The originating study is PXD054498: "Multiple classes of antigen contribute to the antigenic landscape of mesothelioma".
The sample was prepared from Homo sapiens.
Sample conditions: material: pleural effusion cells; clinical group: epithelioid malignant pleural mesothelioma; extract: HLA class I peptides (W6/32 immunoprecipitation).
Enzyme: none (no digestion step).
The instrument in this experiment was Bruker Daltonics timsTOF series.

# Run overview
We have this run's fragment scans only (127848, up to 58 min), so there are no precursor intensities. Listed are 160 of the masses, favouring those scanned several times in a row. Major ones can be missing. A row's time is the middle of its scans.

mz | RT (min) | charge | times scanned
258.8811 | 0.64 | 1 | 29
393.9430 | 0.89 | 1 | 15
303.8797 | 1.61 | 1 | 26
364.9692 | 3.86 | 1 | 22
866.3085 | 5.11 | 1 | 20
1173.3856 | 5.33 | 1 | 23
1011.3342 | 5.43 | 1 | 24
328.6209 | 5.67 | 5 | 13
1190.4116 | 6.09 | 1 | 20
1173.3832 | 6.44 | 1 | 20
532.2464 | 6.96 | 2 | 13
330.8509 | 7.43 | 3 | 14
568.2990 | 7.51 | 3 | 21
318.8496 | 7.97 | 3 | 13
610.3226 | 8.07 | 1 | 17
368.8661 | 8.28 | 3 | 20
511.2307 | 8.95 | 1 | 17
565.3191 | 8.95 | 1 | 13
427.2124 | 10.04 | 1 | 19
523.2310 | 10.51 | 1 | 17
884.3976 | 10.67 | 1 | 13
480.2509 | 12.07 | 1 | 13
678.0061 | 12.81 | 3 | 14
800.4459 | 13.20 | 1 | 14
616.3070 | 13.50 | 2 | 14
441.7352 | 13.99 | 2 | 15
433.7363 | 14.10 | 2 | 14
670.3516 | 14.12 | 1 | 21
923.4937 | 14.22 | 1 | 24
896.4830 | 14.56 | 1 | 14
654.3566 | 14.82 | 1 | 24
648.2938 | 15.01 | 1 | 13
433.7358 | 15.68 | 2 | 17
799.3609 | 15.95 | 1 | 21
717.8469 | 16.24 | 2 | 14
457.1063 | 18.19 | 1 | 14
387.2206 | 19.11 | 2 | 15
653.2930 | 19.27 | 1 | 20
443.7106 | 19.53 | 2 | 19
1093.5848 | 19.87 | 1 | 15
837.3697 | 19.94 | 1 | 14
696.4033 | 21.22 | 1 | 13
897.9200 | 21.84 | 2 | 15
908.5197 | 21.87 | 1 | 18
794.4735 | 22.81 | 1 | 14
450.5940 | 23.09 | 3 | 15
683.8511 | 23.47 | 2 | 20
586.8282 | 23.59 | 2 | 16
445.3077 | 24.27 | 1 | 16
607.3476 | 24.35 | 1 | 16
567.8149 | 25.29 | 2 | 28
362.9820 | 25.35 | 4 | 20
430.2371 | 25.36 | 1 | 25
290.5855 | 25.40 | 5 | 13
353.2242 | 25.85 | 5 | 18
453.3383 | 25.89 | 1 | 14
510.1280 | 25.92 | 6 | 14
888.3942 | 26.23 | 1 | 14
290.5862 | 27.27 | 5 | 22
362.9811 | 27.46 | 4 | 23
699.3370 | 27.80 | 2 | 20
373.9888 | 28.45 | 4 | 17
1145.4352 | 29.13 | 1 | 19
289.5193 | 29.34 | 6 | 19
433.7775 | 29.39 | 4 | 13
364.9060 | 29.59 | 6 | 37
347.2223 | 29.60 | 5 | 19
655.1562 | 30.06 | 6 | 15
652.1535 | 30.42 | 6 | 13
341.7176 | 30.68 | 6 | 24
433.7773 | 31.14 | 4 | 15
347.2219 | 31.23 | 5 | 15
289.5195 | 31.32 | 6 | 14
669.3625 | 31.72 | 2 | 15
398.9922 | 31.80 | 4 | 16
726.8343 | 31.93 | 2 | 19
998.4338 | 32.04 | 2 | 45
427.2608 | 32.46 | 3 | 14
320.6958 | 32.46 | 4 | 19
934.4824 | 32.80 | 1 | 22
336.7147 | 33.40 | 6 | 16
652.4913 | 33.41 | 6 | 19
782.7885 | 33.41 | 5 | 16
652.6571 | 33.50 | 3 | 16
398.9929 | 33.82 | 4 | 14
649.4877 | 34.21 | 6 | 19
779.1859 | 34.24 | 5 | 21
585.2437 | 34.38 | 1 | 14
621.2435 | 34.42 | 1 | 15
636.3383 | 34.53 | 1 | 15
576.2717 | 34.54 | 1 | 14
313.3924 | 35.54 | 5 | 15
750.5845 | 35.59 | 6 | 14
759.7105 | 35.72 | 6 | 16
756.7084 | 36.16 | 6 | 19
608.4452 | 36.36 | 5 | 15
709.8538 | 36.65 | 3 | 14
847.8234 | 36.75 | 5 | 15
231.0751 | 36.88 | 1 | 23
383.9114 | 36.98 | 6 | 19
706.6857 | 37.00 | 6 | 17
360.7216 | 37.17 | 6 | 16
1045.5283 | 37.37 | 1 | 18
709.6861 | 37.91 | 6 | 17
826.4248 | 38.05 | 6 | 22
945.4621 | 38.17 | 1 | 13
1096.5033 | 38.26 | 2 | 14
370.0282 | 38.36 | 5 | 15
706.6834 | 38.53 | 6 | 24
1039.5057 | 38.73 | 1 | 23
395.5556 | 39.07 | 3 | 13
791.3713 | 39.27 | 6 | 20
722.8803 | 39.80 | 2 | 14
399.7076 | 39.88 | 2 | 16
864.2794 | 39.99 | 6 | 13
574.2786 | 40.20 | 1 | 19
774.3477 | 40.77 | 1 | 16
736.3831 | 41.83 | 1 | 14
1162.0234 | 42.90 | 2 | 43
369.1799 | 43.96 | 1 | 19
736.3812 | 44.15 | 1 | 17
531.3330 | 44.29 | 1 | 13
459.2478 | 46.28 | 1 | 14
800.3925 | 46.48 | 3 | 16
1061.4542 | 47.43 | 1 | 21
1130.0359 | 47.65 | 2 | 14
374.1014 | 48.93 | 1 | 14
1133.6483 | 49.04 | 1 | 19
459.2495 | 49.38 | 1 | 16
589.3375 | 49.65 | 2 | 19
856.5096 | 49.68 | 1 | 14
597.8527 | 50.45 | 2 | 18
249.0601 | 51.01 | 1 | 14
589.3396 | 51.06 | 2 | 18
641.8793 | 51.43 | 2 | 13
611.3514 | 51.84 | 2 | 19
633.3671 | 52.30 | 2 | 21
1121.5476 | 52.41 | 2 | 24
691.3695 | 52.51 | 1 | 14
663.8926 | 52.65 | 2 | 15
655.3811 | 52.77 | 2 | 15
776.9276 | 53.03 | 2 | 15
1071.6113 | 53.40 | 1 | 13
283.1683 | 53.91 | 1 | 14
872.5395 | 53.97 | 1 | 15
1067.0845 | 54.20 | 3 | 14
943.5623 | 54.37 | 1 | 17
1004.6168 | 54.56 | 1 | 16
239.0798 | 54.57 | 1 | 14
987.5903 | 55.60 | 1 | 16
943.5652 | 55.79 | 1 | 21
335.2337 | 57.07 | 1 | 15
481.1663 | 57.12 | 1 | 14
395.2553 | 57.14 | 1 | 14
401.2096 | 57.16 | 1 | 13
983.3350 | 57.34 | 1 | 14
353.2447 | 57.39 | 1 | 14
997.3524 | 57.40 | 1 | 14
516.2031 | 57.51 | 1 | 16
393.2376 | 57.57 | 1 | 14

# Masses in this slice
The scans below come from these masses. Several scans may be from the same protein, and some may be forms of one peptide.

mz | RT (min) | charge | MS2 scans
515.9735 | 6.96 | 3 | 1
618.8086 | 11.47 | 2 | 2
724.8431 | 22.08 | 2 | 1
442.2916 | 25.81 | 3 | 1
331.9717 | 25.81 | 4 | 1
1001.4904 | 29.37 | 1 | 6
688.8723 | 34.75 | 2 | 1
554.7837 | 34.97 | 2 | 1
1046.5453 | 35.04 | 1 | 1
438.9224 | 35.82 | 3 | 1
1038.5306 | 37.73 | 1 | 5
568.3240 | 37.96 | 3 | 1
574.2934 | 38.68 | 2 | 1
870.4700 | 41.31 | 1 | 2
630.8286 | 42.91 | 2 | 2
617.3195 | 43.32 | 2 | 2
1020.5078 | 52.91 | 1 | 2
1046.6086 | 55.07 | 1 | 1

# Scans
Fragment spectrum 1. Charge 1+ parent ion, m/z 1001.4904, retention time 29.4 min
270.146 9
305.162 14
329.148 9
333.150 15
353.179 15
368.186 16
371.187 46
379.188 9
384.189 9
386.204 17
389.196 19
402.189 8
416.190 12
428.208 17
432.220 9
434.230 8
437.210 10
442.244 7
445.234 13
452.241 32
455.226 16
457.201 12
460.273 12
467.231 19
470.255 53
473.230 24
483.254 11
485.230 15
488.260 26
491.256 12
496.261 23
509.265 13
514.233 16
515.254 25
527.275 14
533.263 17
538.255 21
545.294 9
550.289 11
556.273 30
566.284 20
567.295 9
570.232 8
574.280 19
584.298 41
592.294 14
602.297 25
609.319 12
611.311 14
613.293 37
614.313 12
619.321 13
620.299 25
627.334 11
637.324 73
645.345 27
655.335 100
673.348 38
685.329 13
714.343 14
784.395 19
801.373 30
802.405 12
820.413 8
Fragment assignments:
- y(2) +FY, 329.148
- y(4) +GA, 457.201
- y(5) +G, 514.233
- y(6) +V, 613.293
- y(7) +T, 714.343
- y(8) +S, 801.373
- b(4), 389.196
- b(5) +V, 488.260
- b(6) +G, 545.294
- b(7) +G, 602.297
- b(8) +A, 673.348
- b(9) +F, 820.413
- b(5)-H2O, 470.255
- b(6)-H2O, 527.275
- b(7)-H2O, 584.298
- b(8)-H2O, 655.335
- b(9)-H2O, 802.405
- a(5), 460.273
- a(8), 645.345
- int. GGAF, 333.150
Putative peptide: TVSTVGGAFY [0.99]

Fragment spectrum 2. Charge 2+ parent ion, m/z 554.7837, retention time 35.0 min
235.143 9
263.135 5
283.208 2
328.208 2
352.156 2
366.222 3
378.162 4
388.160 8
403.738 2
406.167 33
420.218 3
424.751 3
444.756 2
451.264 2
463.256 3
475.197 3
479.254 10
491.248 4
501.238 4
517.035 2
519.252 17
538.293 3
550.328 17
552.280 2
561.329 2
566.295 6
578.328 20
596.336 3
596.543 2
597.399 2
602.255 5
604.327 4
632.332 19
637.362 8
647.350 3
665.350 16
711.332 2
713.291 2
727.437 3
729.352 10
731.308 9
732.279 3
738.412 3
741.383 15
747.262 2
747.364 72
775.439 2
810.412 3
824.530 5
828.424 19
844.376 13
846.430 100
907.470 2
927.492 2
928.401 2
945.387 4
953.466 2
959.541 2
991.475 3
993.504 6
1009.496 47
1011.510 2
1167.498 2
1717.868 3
Fragment assignments:
- y(3) +HSY, 406.167
- y(4) +I, 519.252
- y(5) +L, 632.332
- y(6) +D, 747.364
- y(7) +V, 846.430
- y(8) +Y, 1009.496
- b(2) +VY, 263.135
- b(8), 927.492
- y(3)-H2O, 388.160
- y(4)-H2O, 501.238
- y(6)-H2O, 729.352
- y(7)-H2O, 828.424
- y(8)-H2O, 991.475
- a(2), 235.143
- int. YVD, 378.162
- int. LIHS, 451.264
- int. DLIH, 479.254
- int. YVDL, 491.248
Putative peptide: VYVDLIHSY [0.99]

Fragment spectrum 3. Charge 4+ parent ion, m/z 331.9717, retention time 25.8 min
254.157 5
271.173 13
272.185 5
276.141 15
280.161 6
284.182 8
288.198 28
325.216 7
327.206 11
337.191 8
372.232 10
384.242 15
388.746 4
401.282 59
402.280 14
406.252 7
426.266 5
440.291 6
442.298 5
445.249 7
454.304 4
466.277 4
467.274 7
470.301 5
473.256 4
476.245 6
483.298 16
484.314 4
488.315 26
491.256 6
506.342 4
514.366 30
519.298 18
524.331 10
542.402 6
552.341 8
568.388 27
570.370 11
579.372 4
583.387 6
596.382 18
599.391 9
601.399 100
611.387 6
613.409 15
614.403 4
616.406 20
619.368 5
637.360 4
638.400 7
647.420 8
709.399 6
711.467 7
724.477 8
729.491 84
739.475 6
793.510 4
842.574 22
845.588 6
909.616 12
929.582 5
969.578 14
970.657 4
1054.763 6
Fragment assignments:
- y(2) +RL, 288.198
- y(3) +I, 401.282
- y(4) +L, 514.366
- y(5) +S, 601.399
- y(6) +K, 729.491
- y(7) +L, 842.574
- y(8) +K, 970.657
- b(2) +RP, 254.157
- b(4) +TK, 483.298
- b(5) +L, 596.382
- b(6) +K, 724.477
- b(7)^2+ +S, 406.252
- b(7)^3+, 271.173
- y(5)-H2O, 583.387
- b(3)-H2O, 337.191
- b(4)-NH3, 466.277
- a(3), 327.206
- a(5), 568.388
- prec^3+, 442.298
- int. SLIR, 470.301
- y(3) isotope, 402.280
Putative peptide: RPTKLKSLIRL [0.65]; else RPTKLKSLLRL [0.35]
Mass alone cannot separate the I and L versions.

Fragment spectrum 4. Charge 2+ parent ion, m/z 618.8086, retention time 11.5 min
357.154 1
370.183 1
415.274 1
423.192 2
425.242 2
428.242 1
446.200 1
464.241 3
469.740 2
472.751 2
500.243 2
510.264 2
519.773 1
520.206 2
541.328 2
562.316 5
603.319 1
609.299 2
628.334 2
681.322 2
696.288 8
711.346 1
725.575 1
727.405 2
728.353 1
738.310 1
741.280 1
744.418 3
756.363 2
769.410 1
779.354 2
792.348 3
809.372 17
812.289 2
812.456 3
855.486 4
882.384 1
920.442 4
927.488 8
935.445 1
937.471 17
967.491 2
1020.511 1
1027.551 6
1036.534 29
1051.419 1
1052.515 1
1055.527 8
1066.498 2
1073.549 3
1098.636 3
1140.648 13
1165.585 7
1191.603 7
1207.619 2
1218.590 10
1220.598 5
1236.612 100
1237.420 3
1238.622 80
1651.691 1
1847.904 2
Fragment assignments:
- y(5), 696.288
- y(6) +L, 809.372
- y(7) +K, 937.471
- y(8) +V, 1036.534
- y(9) +E, 1165.585
- b(4), 428.242
- b(5) +L, 541.328
- b(7) +RD, 812.456
- b(8) +D, 927.488
- b(8)^2+, 464.241
- b(9) +Q, 1055.527
- y(6)-NH3, 792.348
- y(7)-NH3, 920.442
- y(8)-NH3^2+, 510.264
- b(9)-NH3^2+, 519.773
- a(9), 1027.551
- prec, 1236.612
- int. LRDD, 500.243
Putative peptide: AEVKLRDDQY [0.99]

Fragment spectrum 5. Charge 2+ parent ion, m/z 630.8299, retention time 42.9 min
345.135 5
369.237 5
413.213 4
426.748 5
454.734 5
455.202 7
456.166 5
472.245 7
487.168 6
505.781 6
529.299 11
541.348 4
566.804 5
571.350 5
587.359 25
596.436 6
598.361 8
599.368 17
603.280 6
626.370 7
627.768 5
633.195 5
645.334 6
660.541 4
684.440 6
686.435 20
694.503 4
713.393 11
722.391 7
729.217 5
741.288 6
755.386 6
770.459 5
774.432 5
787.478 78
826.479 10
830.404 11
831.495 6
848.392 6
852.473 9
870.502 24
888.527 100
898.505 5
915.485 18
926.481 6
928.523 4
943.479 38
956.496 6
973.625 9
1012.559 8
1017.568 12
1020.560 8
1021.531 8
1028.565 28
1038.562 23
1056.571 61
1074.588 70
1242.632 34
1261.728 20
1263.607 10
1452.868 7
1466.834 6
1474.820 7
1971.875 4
Fragment assignments:
- y(4), 587.359
- y(5) +V, 686.435
- y(6) +T, 787.478
- y(7) +T, 888.527
- y(8) +E, 1017.568
- y(9) +G, 1074.588
- b(8), 830.404
- b(9) +L, 943.479
- b(9)^2+, 472.245
- b(10) +L, 1056.571
- y(6)-NH3, 770.459
- b(5)-H2O, 456.166
- b(10)-H2O, 1038.562
- a(9), 915.485
- a(10), 1028.565
Putative peptide: GEGETTVRLLW [0.99]

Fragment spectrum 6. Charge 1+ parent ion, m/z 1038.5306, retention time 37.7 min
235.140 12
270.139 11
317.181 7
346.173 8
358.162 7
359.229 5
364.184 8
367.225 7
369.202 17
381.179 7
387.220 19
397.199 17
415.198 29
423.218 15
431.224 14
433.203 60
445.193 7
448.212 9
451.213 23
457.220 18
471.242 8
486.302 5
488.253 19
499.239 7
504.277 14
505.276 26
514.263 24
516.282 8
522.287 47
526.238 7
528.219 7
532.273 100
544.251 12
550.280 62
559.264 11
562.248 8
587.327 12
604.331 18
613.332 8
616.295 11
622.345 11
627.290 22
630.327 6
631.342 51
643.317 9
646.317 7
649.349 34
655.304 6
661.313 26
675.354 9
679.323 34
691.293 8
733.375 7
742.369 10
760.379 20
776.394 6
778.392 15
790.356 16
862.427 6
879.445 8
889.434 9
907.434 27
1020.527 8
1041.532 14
Fragment assignments:
- y(6), 675.354
- y(7) +T, 776.394
- b(3) +VYT, 364.184
- b(4) +S, 451.213
- b(5) +V, 550.280
- b(6) +V, 649.349
- b(7) +E, 778.392
- b(8) +E, 907.434
- y(4)-H2O, 471.242
- b(4)-H2O, 433.203
- b(5)-H2O, 532.273
- b(6)-H2O, 631.342
- b(7)-H2O, 760.379
- b(8)-H2O, 889.434
- a(2), 235.140
- a(4), 423.218
- a(5), 522.287
- a(8), 879.445
- prec-H2O, 1020.527
- int. VEE, 358.162
- int. TSVV, 387.220
- int. VVEE, 457.220
Putative peptide: VYTSVVEEL [0.99]

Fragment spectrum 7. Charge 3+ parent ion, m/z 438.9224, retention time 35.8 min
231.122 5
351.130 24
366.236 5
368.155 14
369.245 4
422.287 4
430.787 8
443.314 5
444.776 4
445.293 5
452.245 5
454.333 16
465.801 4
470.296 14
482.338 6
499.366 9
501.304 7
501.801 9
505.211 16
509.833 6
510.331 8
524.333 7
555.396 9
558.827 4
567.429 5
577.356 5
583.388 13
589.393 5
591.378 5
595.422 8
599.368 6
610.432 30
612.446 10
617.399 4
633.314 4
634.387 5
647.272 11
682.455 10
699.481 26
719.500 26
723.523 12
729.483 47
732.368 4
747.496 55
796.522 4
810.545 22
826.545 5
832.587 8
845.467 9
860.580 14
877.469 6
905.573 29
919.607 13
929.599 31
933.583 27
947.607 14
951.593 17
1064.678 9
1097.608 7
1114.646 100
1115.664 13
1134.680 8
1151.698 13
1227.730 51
Fragment assignments:
- y(2) +WY, 368.155
- y(3) +H, 505.211
- y(4) +K, 633.314
- y(5) +V, 732.368
- y(6) +L, 845.467
- y(7)^2+ +R, 501.304
- y(8) +I, 1114.646
- y(9) +L, 1227.730
- b(4), 470.296
- b(5) +L, 583.388
- b(6) +V, 682.455
- b(7) +K, 810.545
- b(8) +H, 947.607
- y(8)-NH3, 1097.608
- b(8)-H2O, 929.599
- b(8)-NH3^2+, 465.801
- b(9)-H2O, 1115.664
- b(9)-NH3^2+, 558.827
- a(5), 555.396
- a(8), 919.607
- int. IRLV, 482.338
Putative peptide: SLIRLVKHWY [0.65]; else SLLRLVKHWY [0.35]
Mass alone cannot separate the I and L versions.

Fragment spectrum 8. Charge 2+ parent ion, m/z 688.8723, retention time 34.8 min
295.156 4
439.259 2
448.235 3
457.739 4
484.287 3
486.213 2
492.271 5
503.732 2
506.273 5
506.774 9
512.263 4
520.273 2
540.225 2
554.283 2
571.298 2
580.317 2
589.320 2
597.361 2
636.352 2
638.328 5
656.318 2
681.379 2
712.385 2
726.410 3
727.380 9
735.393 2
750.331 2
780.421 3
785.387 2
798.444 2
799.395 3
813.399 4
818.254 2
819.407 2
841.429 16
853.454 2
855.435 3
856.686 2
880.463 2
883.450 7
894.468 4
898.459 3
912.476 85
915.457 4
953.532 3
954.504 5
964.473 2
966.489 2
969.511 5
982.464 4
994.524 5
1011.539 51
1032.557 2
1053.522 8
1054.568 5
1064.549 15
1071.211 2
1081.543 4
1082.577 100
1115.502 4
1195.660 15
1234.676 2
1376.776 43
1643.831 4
Fragment assignments:
- b(4), 484.287
- b(5) +L, 597.361
- b(6) +E, 726.410
- b(7) +D, 841.429
- b(8) +A, 912.476
- b(9) +V, 1011.539
- b(9)^2+, 506.273
- b(10) +A, 1082.577
- b(11) +L, 1195.660
- b(8)-H2O, 894.468
- b(8)-NH3^2+, 448.235
- b(9)-NH3, 994.524
- b(10)-H2O, 1064.549
- b(11)-H2O^2+, 589.320
- a(10), 1054.568
- int. QLED, 486.213
Putative peptide: KQVQLEDAVALY [0.99]

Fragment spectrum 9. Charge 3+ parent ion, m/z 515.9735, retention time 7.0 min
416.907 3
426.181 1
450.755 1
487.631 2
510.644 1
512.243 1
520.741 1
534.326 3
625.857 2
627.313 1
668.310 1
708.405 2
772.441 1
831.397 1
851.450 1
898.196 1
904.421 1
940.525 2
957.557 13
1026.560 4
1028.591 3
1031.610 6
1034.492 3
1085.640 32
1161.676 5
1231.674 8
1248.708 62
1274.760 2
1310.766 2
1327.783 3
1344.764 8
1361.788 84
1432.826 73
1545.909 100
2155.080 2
Fragment assignments:
- y(6), 772.441
- y(7)^2+ +K, 450.755
- y(8) +G, 957.557
- y(9) +K, 1085.640
- y(10) +Y, 1248.708
- y(10)^3+, 416.907
- y(11) +L, 1361.788
- y(12) +A, 1432.826
- b(9), 1031.610
- y(5)-NH3, 627.313
- y(8)-NH3, 940.525
- y(9)-H2O^2+, 534.326
- y(10)-NH3, 1231.674
- y(11)-NH3, 1344.764
- y(12)-NH3^2+, 708.405
- prec, 1545.909
Putative peptide: LALYKGKKERPRS [0.99]

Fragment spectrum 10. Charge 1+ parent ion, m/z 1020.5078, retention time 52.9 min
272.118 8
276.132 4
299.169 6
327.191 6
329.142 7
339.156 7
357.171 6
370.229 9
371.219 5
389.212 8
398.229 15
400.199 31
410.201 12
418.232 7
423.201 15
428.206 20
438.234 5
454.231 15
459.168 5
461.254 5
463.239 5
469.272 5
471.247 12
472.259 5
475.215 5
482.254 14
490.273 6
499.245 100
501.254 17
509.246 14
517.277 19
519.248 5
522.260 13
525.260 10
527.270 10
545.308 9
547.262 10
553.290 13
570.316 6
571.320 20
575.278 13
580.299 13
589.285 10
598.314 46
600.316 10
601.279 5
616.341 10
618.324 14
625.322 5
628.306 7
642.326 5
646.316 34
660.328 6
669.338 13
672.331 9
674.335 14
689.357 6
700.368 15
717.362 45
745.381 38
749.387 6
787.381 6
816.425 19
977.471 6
Fragment assignments:
- y(2) +AW, 276.132
- y(3) +F, 423.201
- y(4) +V, 522.260
- y(7) +GVA, 749.387
- b(3) +AEA, 272.118
- b(4) +G, 329.142
- b(5) +V, 428.206
- b(6) +A, 499.245
- b(7) +V, 598.314
- b(8) +F, 745.381
- b(9) +A, 816.425
- b(5)-H2O, 410.201
- b(7)-H2O, 580.299
- a(6), 471.247
- a(7), 570.316
- int. AGVA, 299.169
- int. EAGV, 357.171
- int. AVFA, 389.212
Putative peptide: AEAGVAVFAW [0.99]

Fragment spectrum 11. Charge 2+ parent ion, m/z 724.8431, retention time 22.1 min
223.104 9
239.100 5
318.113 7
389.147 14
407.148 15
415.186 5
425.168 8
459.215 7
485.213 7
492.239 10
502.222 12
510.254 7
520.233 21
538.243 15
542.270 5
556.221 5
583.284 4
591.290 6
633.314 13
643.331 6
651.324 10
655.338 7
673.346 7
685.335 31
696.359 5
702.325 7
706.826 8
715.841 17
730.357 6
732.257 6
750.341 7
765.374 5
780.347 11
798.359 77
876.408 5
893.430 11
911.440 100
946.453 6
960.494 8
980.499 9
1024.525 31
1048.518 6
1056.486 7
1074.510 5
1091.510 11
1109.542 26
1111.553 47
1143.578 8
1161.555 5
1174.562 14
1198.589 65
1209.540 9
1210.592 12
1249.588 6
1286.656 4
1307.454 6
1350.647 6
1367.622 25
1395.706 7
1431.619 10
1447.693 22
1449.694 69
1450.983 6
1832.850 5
Fragment assignments:
- y(2) +GY, 239.100
- y(5) +SET, 556.221
- y(7) +NK, 798.359
- y(8) +L, 911.440
- y(9) +I, 1024.525
- y(10) +S, 1111.553
- y(11) +S, 1198.589
- b(4), 425.168
- b(5) +I, 538.243
- b(6) +L, 651.324
- b(7) +N, 765.374
- b(9) +KS, 980.499
- b(10) +E, 1109.542
- b(11) +T, 1210.592
- y(7)-H2O, 780.347
- y(8)-H2O, 893.430
- y(11)-NH3^2+, 591.290
- b(5)-H2O, 520.233
- b(6)-H2O, 633.314
- b(12)-H2O, 1249.588
- a(2), 223.104
- a(5), 510.254
- prec-H2O^2+, 715.841
- int. NKSE, 459.215
Putative peptide: SYSSILNKSETGY [0.99]

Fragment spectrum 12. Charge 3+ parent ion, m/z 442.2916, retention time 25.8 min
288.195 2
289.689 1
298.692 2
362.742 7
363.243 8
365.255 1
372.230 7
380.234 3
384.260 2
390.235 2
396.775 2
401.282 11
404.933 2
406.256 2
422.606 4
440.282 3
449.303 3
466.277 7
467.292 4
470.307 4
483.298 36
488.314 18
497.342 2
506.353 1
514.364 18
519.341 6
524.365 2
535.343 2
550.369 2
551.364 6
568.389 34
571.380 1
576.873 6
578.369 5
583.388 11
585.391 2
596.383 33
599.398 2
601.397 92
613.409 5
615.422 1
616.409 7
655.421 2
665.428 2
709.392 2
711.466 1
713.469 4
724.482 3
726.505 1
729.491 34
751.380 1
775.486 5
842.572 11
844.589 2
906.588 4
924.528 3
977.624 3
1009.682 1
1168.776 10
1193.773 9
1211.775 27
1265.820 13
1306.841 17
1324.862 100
Fragment assignments:
- y(2) +RL, 288.195
- y(3) +I, 401.282
- y(4) +L, 514.364
- y(5) +S, 601.397
- y(6) +K, 729.491
- y(6)^2+, 365.255
- y(7) +L, 842.572
- y(10) +PTK, 1168.776
- b(4), 483.298
- b(5) +L, 596.383
- b(5)^2+, 298.692
- b(6) +K, 724.482
- b(6)^2+, 362.742
- b(7)^2+ +S, 406.256
- b(9)^2+ +LI, 519.341
- b(10) +R, 1193.773
- y(3)-NH3, 384.260
- y(4)-NH3, 497.342
- y(5)-H2O, 583.388
- b(4)-NH3, 466.277
- b(5)-H2O, 578.369
- b(5)-H2O^2+, 289.689
- b(8)-H2O, 906.588
- a(5), 568.389
- prec, 1324.862
- int. PTKL, 440.282
- int. SLIR, 470.307
Putative peptide: RPTKLKSLIRL [0.65]; else RPTKLKSLLRL [0.35]
Mass alone cannot separate the I and L versions.

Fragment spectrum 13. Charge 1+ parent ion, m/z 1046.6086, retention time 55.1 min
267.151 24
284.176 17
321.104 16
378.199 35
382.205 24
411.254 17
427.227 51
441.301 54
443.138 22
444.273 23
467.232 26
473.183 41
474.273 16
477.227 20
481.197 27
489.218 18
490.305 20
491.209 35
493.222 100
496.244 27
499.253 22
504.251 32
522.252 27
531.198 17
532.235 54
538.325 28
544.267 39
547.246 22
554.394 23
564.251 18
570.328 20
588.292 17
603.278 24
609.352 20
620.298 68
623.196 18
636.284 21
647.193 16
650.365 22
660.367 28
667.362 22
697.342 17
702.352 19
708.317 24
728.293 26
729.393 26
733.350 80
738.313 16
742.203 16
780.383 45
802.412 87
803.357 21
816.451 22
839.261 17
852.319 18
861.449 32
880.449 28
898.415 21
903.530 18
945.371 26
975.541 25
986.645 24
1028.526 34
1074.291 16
Fragment assignments:
- y(4), 441.301
- y(5) +I, 554.394
- b(3) +TYL, 378.199
- b(4) +D, 493.222
- b(7) +IPL, 816.451
- b(5)-H2O, 588.292
Putative peptide: TYLDIPLVI [0.90]

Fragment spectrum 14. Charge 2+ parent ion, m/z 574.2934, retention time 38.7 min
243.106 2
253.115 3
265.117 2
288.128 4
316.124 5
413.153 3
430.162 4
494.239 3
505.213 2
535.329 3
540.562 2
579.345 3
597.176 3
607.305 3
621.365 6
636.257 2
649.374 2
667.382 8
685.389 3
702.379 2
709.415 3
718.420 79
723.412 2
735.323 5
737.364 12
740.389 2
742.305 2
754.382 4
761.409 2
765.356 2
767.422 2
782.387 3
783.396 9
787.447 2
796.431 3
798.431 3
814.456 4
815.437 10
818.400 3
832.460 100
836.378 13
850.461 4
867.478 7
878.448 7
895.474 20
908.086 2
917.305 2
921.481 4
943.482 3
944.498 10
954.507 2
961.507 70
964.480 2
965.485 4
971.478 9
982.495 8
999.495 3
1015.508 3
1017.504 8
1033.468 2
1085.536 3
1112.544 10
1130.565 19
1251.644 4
Fragment assignments:
- y(2) +SF, 253.115
- y(5) +RVL, 621.365
- y(6) +P, 718.420
- y(7) +N, 832.460
- y(8) +E, 961.507
- b(2) +WE, 316.124
- b(3) +N, 430.162
- b(6) +PRV, 782.387
- b(7) +L, 895.474
- b(8) +S, 982.495
- y(7)-H2O, 814.456
- y(7)-NH3, 815.437
- y(8)-H2O, 943.482
- y(8)-NH3, 944.498
- b(3)-NH3, 413.153
- b(6)-NH3, 765.356
- b(7)-NH3, 878.448
- b(8)-H2O, 964.480
- b(8)-NH3, 965.485
- a(2), 288.128
- a(6), 754.382
- a(7), 867.478
- a(8), 954.507
Putative peptide: WENPRVLSF [0.99]

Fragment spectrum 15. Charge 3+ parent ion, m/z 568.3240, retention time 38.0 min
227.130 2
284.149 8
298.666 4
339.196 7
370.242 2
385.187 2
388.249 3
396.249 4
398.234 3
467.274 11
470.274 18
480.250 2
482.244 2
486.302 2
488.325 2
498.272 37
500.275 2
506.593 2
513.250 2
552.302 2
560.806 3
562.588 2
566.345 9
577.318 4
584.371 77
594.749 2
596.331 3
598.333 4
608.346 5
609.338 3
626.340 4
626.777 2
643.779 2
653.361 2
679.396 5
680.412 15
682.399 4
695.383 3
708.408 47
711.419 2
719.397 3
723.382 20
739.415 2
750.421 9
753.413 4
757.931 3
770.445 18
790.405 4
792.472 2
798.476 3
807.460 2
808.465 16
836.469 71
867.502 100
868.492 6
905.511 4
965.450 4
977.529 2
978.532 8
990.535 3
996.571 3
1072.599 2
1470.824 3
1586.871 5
Fragment assignments:
- y(4), 388.249
- y(6) +PV, 584.371
- y(7) +W, 770.445
- y(8) +P, 867.502
- b(4), 385.187
- b(5) +I, 498.272
- b(7) +PI, 708.408
- b(8) +Q, 836.469
- b(9)^2+ +P, 467.274
- b(14)^2+, 757.931
- y(4)-H2O, 370.242
- y(7)-NH3, 753.413
- y(9)-NH3, 978.532
- b(5)-H2O, 480.250
- b(6)-H2O, 577.318
- a(5), 470.274
- a(7), 680.412
- a(8), 808.465
- int. PIQ, 339.196
- int. PWPVK, 608.346
- int. PWPVKA, 679.396
- y(8) isotope, 868.492
Putative peptide: GRNGIPIQPWPVKAAV [0.99]

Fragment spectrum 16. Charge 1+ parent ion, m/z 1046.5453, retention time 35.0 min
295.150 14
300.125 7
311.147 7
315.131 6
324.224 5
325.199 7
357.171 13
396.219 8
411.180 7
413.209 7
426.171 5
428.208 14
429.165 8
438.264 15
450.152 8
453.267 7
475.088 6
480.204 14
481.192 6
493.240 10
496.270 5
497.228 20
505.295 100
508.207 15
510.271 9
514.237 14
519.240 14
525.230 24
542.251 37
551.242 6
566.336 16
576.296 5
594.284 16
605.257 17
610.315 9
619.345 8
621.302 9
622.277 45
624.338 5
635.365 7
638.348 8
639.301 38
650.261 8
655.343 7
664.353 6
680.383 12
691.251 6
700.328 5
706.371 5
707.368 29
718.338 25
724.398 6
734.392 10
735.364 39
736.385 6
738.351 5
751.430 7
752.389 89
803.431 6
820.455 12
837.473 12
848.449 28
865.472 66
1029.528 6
Fragment assignments:
- y(4), 505.295
- y(5) +N, 619.345
- b(3) +LEN, 357.171
- b(4) +A, 428.208
- b(5) +N, 542.251
- b(6) +P, 639.301
- b(7) +L, 752.389
- b(8) +I, 865.472
- b(4)-NH3, 411.180
- b(5)-NH3, 525.230
- b(6)-H2O, 621.302
- b(6)-NH3, 622.277
- b(7)-NH3, 735.364
- b(8)-NH3, 848.449
- a(7), 724.398
- a(8), 837.473
- prec-NH3, 1029.528
- int. NAN, 300.125
- int. ENA, 315.131
- int. PLI, 324.224
- int. ANPL, 396.219
- int. ENAN, 429.165
- int. NPLI, 438.264
Putative peptide: LENANPLIY [0.99]

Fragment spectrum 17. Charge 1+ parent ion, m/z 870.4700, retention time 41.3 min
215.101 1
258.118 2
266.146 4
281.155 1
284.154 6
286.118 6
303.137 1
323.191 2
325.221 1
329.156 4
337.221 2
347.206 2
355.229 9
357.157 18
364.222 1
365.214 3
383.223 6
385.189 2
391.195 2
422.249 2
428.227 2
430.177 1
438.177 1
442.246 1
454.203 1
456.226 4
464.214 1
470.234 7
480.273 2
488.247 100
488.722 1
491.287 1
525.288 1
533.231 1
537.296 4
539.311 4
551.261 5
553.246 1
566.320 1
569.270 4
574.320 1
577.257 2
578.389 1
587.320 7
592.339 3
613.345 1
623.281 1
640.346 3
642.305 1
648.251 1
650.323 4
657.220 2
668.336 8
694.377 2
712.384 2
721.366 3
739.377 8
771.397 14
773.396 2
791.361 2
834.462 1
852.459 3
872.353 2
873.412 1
Fragment assignments:
- y(4), 391.195
- y(5) +P, 488.247
- y(6) +V, 587.320
- y(8) +PS, 771.397
- b(3) +VPS, 284.154
- b(4) +V, 383.223
- b(5) +P, 480.273
- b(6) +G, 537.296
- b(7) +M, 668.336
- b(8) +A, 739.377
- b(4)-H2O, 365.214
- b(7)-H2O, 650.323
- b(8)-H2O, 721.366
- a(4), 355.229
- a(7), 640.346
- prec-H2O, 852.459
- int. PGM, 286.118
- int. PGMA, 357.157
- int. VPGM, 385.189
- int. PSVPGM, 569.270
Putative peptide: VPSVPGMAL [0.99]

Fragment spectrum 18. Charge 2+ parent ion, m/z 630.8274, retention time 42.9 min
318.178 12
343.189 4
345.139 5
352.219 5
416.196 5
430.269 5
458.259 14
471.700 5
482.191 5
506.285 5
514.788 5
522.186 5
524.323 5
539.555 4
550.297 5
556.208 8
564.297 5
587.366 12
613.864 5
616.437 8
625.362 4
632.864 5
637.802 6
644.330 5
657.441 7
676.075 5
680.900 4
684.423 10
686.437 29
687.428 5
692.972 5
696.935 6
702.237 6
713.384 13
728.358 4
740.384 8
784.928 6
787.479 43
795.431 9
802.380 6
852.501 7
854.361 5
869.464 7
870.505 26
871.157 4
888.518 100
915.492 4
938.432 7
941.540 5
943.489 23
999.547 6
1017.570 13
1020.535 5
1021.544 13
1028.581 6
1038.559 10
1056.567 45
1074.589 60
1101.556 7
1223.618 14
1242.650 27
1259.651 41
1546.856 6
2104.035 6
The same precursor as scan 5 and at about the same time. The peaks in common include that scan's b(9), b(10), y(4), y(5), y(6), y(7), y(8) and y(9).
Fragment assignments:
- y(2) +LW, 318.178
- y(4) +RL, 587.366
- y(5) +V, 686.437
- y(6) +T, 787.479
- y(7) +T, 888.518
- y(8) +E, 1017.570
- y(9) +G, 1074.589
- b(9), 943.489
- b(10) +L, 1056.567
- y(7)-H2O, 870.505
- y(8)-H2O, 999.547
- b(10)-H2O, 1038.559
- a(9), 915.492
- a(10), 1028.581
Putative peptide: GEGETTVRLLW [0.99]

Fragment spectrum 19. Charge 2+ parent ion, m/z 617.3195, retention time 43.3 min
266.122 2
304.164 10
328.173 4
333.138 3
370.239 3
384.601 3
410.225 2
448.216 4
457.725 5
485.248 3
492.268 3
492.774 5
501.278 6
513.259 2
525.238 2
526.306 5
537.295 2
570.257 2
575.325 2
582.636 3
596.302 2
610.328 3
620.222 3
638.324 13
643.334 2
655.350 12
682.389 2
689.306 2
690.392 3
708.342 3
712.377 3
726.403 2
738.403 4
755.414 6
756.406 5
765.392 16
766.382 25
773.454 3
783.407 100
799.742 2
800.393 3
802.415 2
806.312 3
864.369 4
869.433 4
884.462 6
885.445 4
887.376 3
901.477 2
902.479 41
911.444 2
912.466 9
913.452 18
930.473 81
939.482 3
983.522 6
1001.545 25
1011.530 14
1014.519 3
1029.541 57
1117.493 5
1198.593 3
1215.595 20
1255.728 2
Fragment assignments:
- y(2) +VW, 304.164
- b(4), 485.248
- b(6) +GL, 655.350
- b(7) +Q, 783.407
- b(8) +F, 930.473
- b(9) +V, 1029.541
- b(5)-NH3, 525.238
- b(6)-NH3, 638.324
- b(7)-H2O, 765.392
- b(7)-NH3, 766.382
- b(8)-H2O, 912.466
- b(8)-NH3, 913.452
- b(9)-H2O, 1011.530
- a(7), 755.414
- a(8), 902.479
- a(9), 1001.545
- a(7) isotope, 756.406
Putative peptide: QEARGLQFVW [0.99]

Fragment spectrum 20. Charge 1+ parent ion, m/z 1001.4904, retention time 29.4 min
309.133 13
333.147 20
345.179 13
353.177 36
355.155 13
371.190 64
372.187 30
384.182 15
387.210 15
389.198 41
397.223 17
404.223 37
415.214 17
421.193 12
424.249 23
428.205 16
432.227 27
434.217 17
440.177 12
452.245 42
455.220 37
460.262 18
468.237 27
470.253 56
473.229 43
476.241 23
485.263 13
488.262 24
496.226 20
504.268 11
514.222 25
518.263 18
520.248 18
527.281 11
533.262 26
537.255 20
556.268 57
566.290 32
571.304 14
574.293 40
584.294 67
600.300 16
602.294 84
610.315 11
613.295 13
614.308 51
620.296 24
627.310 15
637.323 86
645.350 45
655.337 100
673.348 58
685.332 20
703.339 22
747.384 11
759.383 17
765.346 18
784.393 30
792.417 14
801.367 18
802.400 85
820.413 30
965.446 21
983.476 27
Same precursor as scan 1 and at about the same time. Shared peaks include scan 1's b(4), b(5), b(7), b(8), b(9), y(5), y(6) and y(8).
Fragment assignments:
- y(5), 514.222
- y(6) +V, 613.295
- y(8) +ST, 801.367
- b(4), 389.198
- b(5) +V, 488.262
- b(7) +GG, 602.294
- b(8) +A, 673.348
- b(9) +F, 820.413
- b(5)-H2O, 470.253
- b(6)-H2O, 527.281
- b(7)-H2O, 584.294
- b(8)-H2O, 655.337
- b(9)-H2O, 802.400
- a(8), 645.350
- a(9), 792.417
- prec-H2O, 983.476
- int. GGAF, 333.147
Putative peptide: TVSTVGGAFY [0.99]

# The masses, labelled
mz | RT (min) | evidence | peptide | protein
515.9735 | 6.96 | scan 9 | LALYKGKKERPRS | RPS23
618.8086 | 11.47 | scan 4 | AEVKLRDDQY | NUDCD1
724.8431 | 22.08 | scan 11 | SYSSILNKSETGY | USP47
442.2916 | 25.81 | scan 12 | RPTKLKSLIRL (I or L uncertain) | OAS3 (or a close relative)
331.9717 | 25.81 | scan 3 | RPTKLKSLIRL (I or L uncertain) | OAS3 (or a close relative)
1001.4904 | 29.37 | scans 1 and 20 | TVSTVGGAFY | RAB20
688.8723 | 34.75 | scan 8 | KQVQLEDAVALY | RAB20
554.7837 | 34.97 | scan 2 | VYVDLIHSY | OAS3
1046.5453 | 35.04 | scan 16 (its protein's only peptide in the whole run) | LENANPLIY | CIAO2B (rests on one peptide)
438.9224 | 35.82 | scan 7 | SLIRLVKHWY (I or L uncertain) | OAS3 (or a close relative)
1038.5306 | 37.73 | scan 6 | VYTSVVEEL | MAN2B2
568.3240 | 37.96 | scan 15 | GRNGIPIQPWPVKAAV | OAS3
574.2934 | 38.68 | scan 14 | WENPRVLSF | OAS3
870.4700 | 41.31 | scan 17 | VPSVPGMAL | OAS3
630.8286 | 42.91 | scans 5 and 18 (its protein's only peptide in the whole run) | GEGETTVRLLW | SLC45A4 (rests on one peptide)
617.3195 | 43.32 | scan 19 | QEARGLQFVW | MAN2B2
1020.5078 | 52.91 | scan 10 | AEAGVAVFAW | AHCYL1
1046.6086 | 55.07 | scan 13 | TYLDIPLVI | USP47

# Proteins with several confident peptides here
- Scans 1, 8 and 20: 2 peptides of Ras-related protein Rab-20 (RAB20, Q9NX57). These scans cover residues 33-42 and 147-158 of its 234 residues.
- Scans 2, 3, 7, 12, 14, 15 and 17: 6 peptides of 2'-5'-oligoadenylate synthase 3 (OAS3, Q9Y6K5). These scans cover residues 398-406, 865-873, 909-917, 938-953 and 1072-1087 of its 1087 residues. 2 of the peptides could also come from a close relative.
- Scans 6 and 19: 2 peptides of Epididymis-specific alpha-mannosidase (MAN2B2, Q9Y2E5). These scans cover residues 56-64 and 185-194 of its 1009 residues.
- Scans 11 and 13: 2 peptides of Ubiquitin carboxyl-terminal hydrolase 47 (USP47, Q96K76). These scans cover residues 175-187 and 323-331 of its 1375 residues.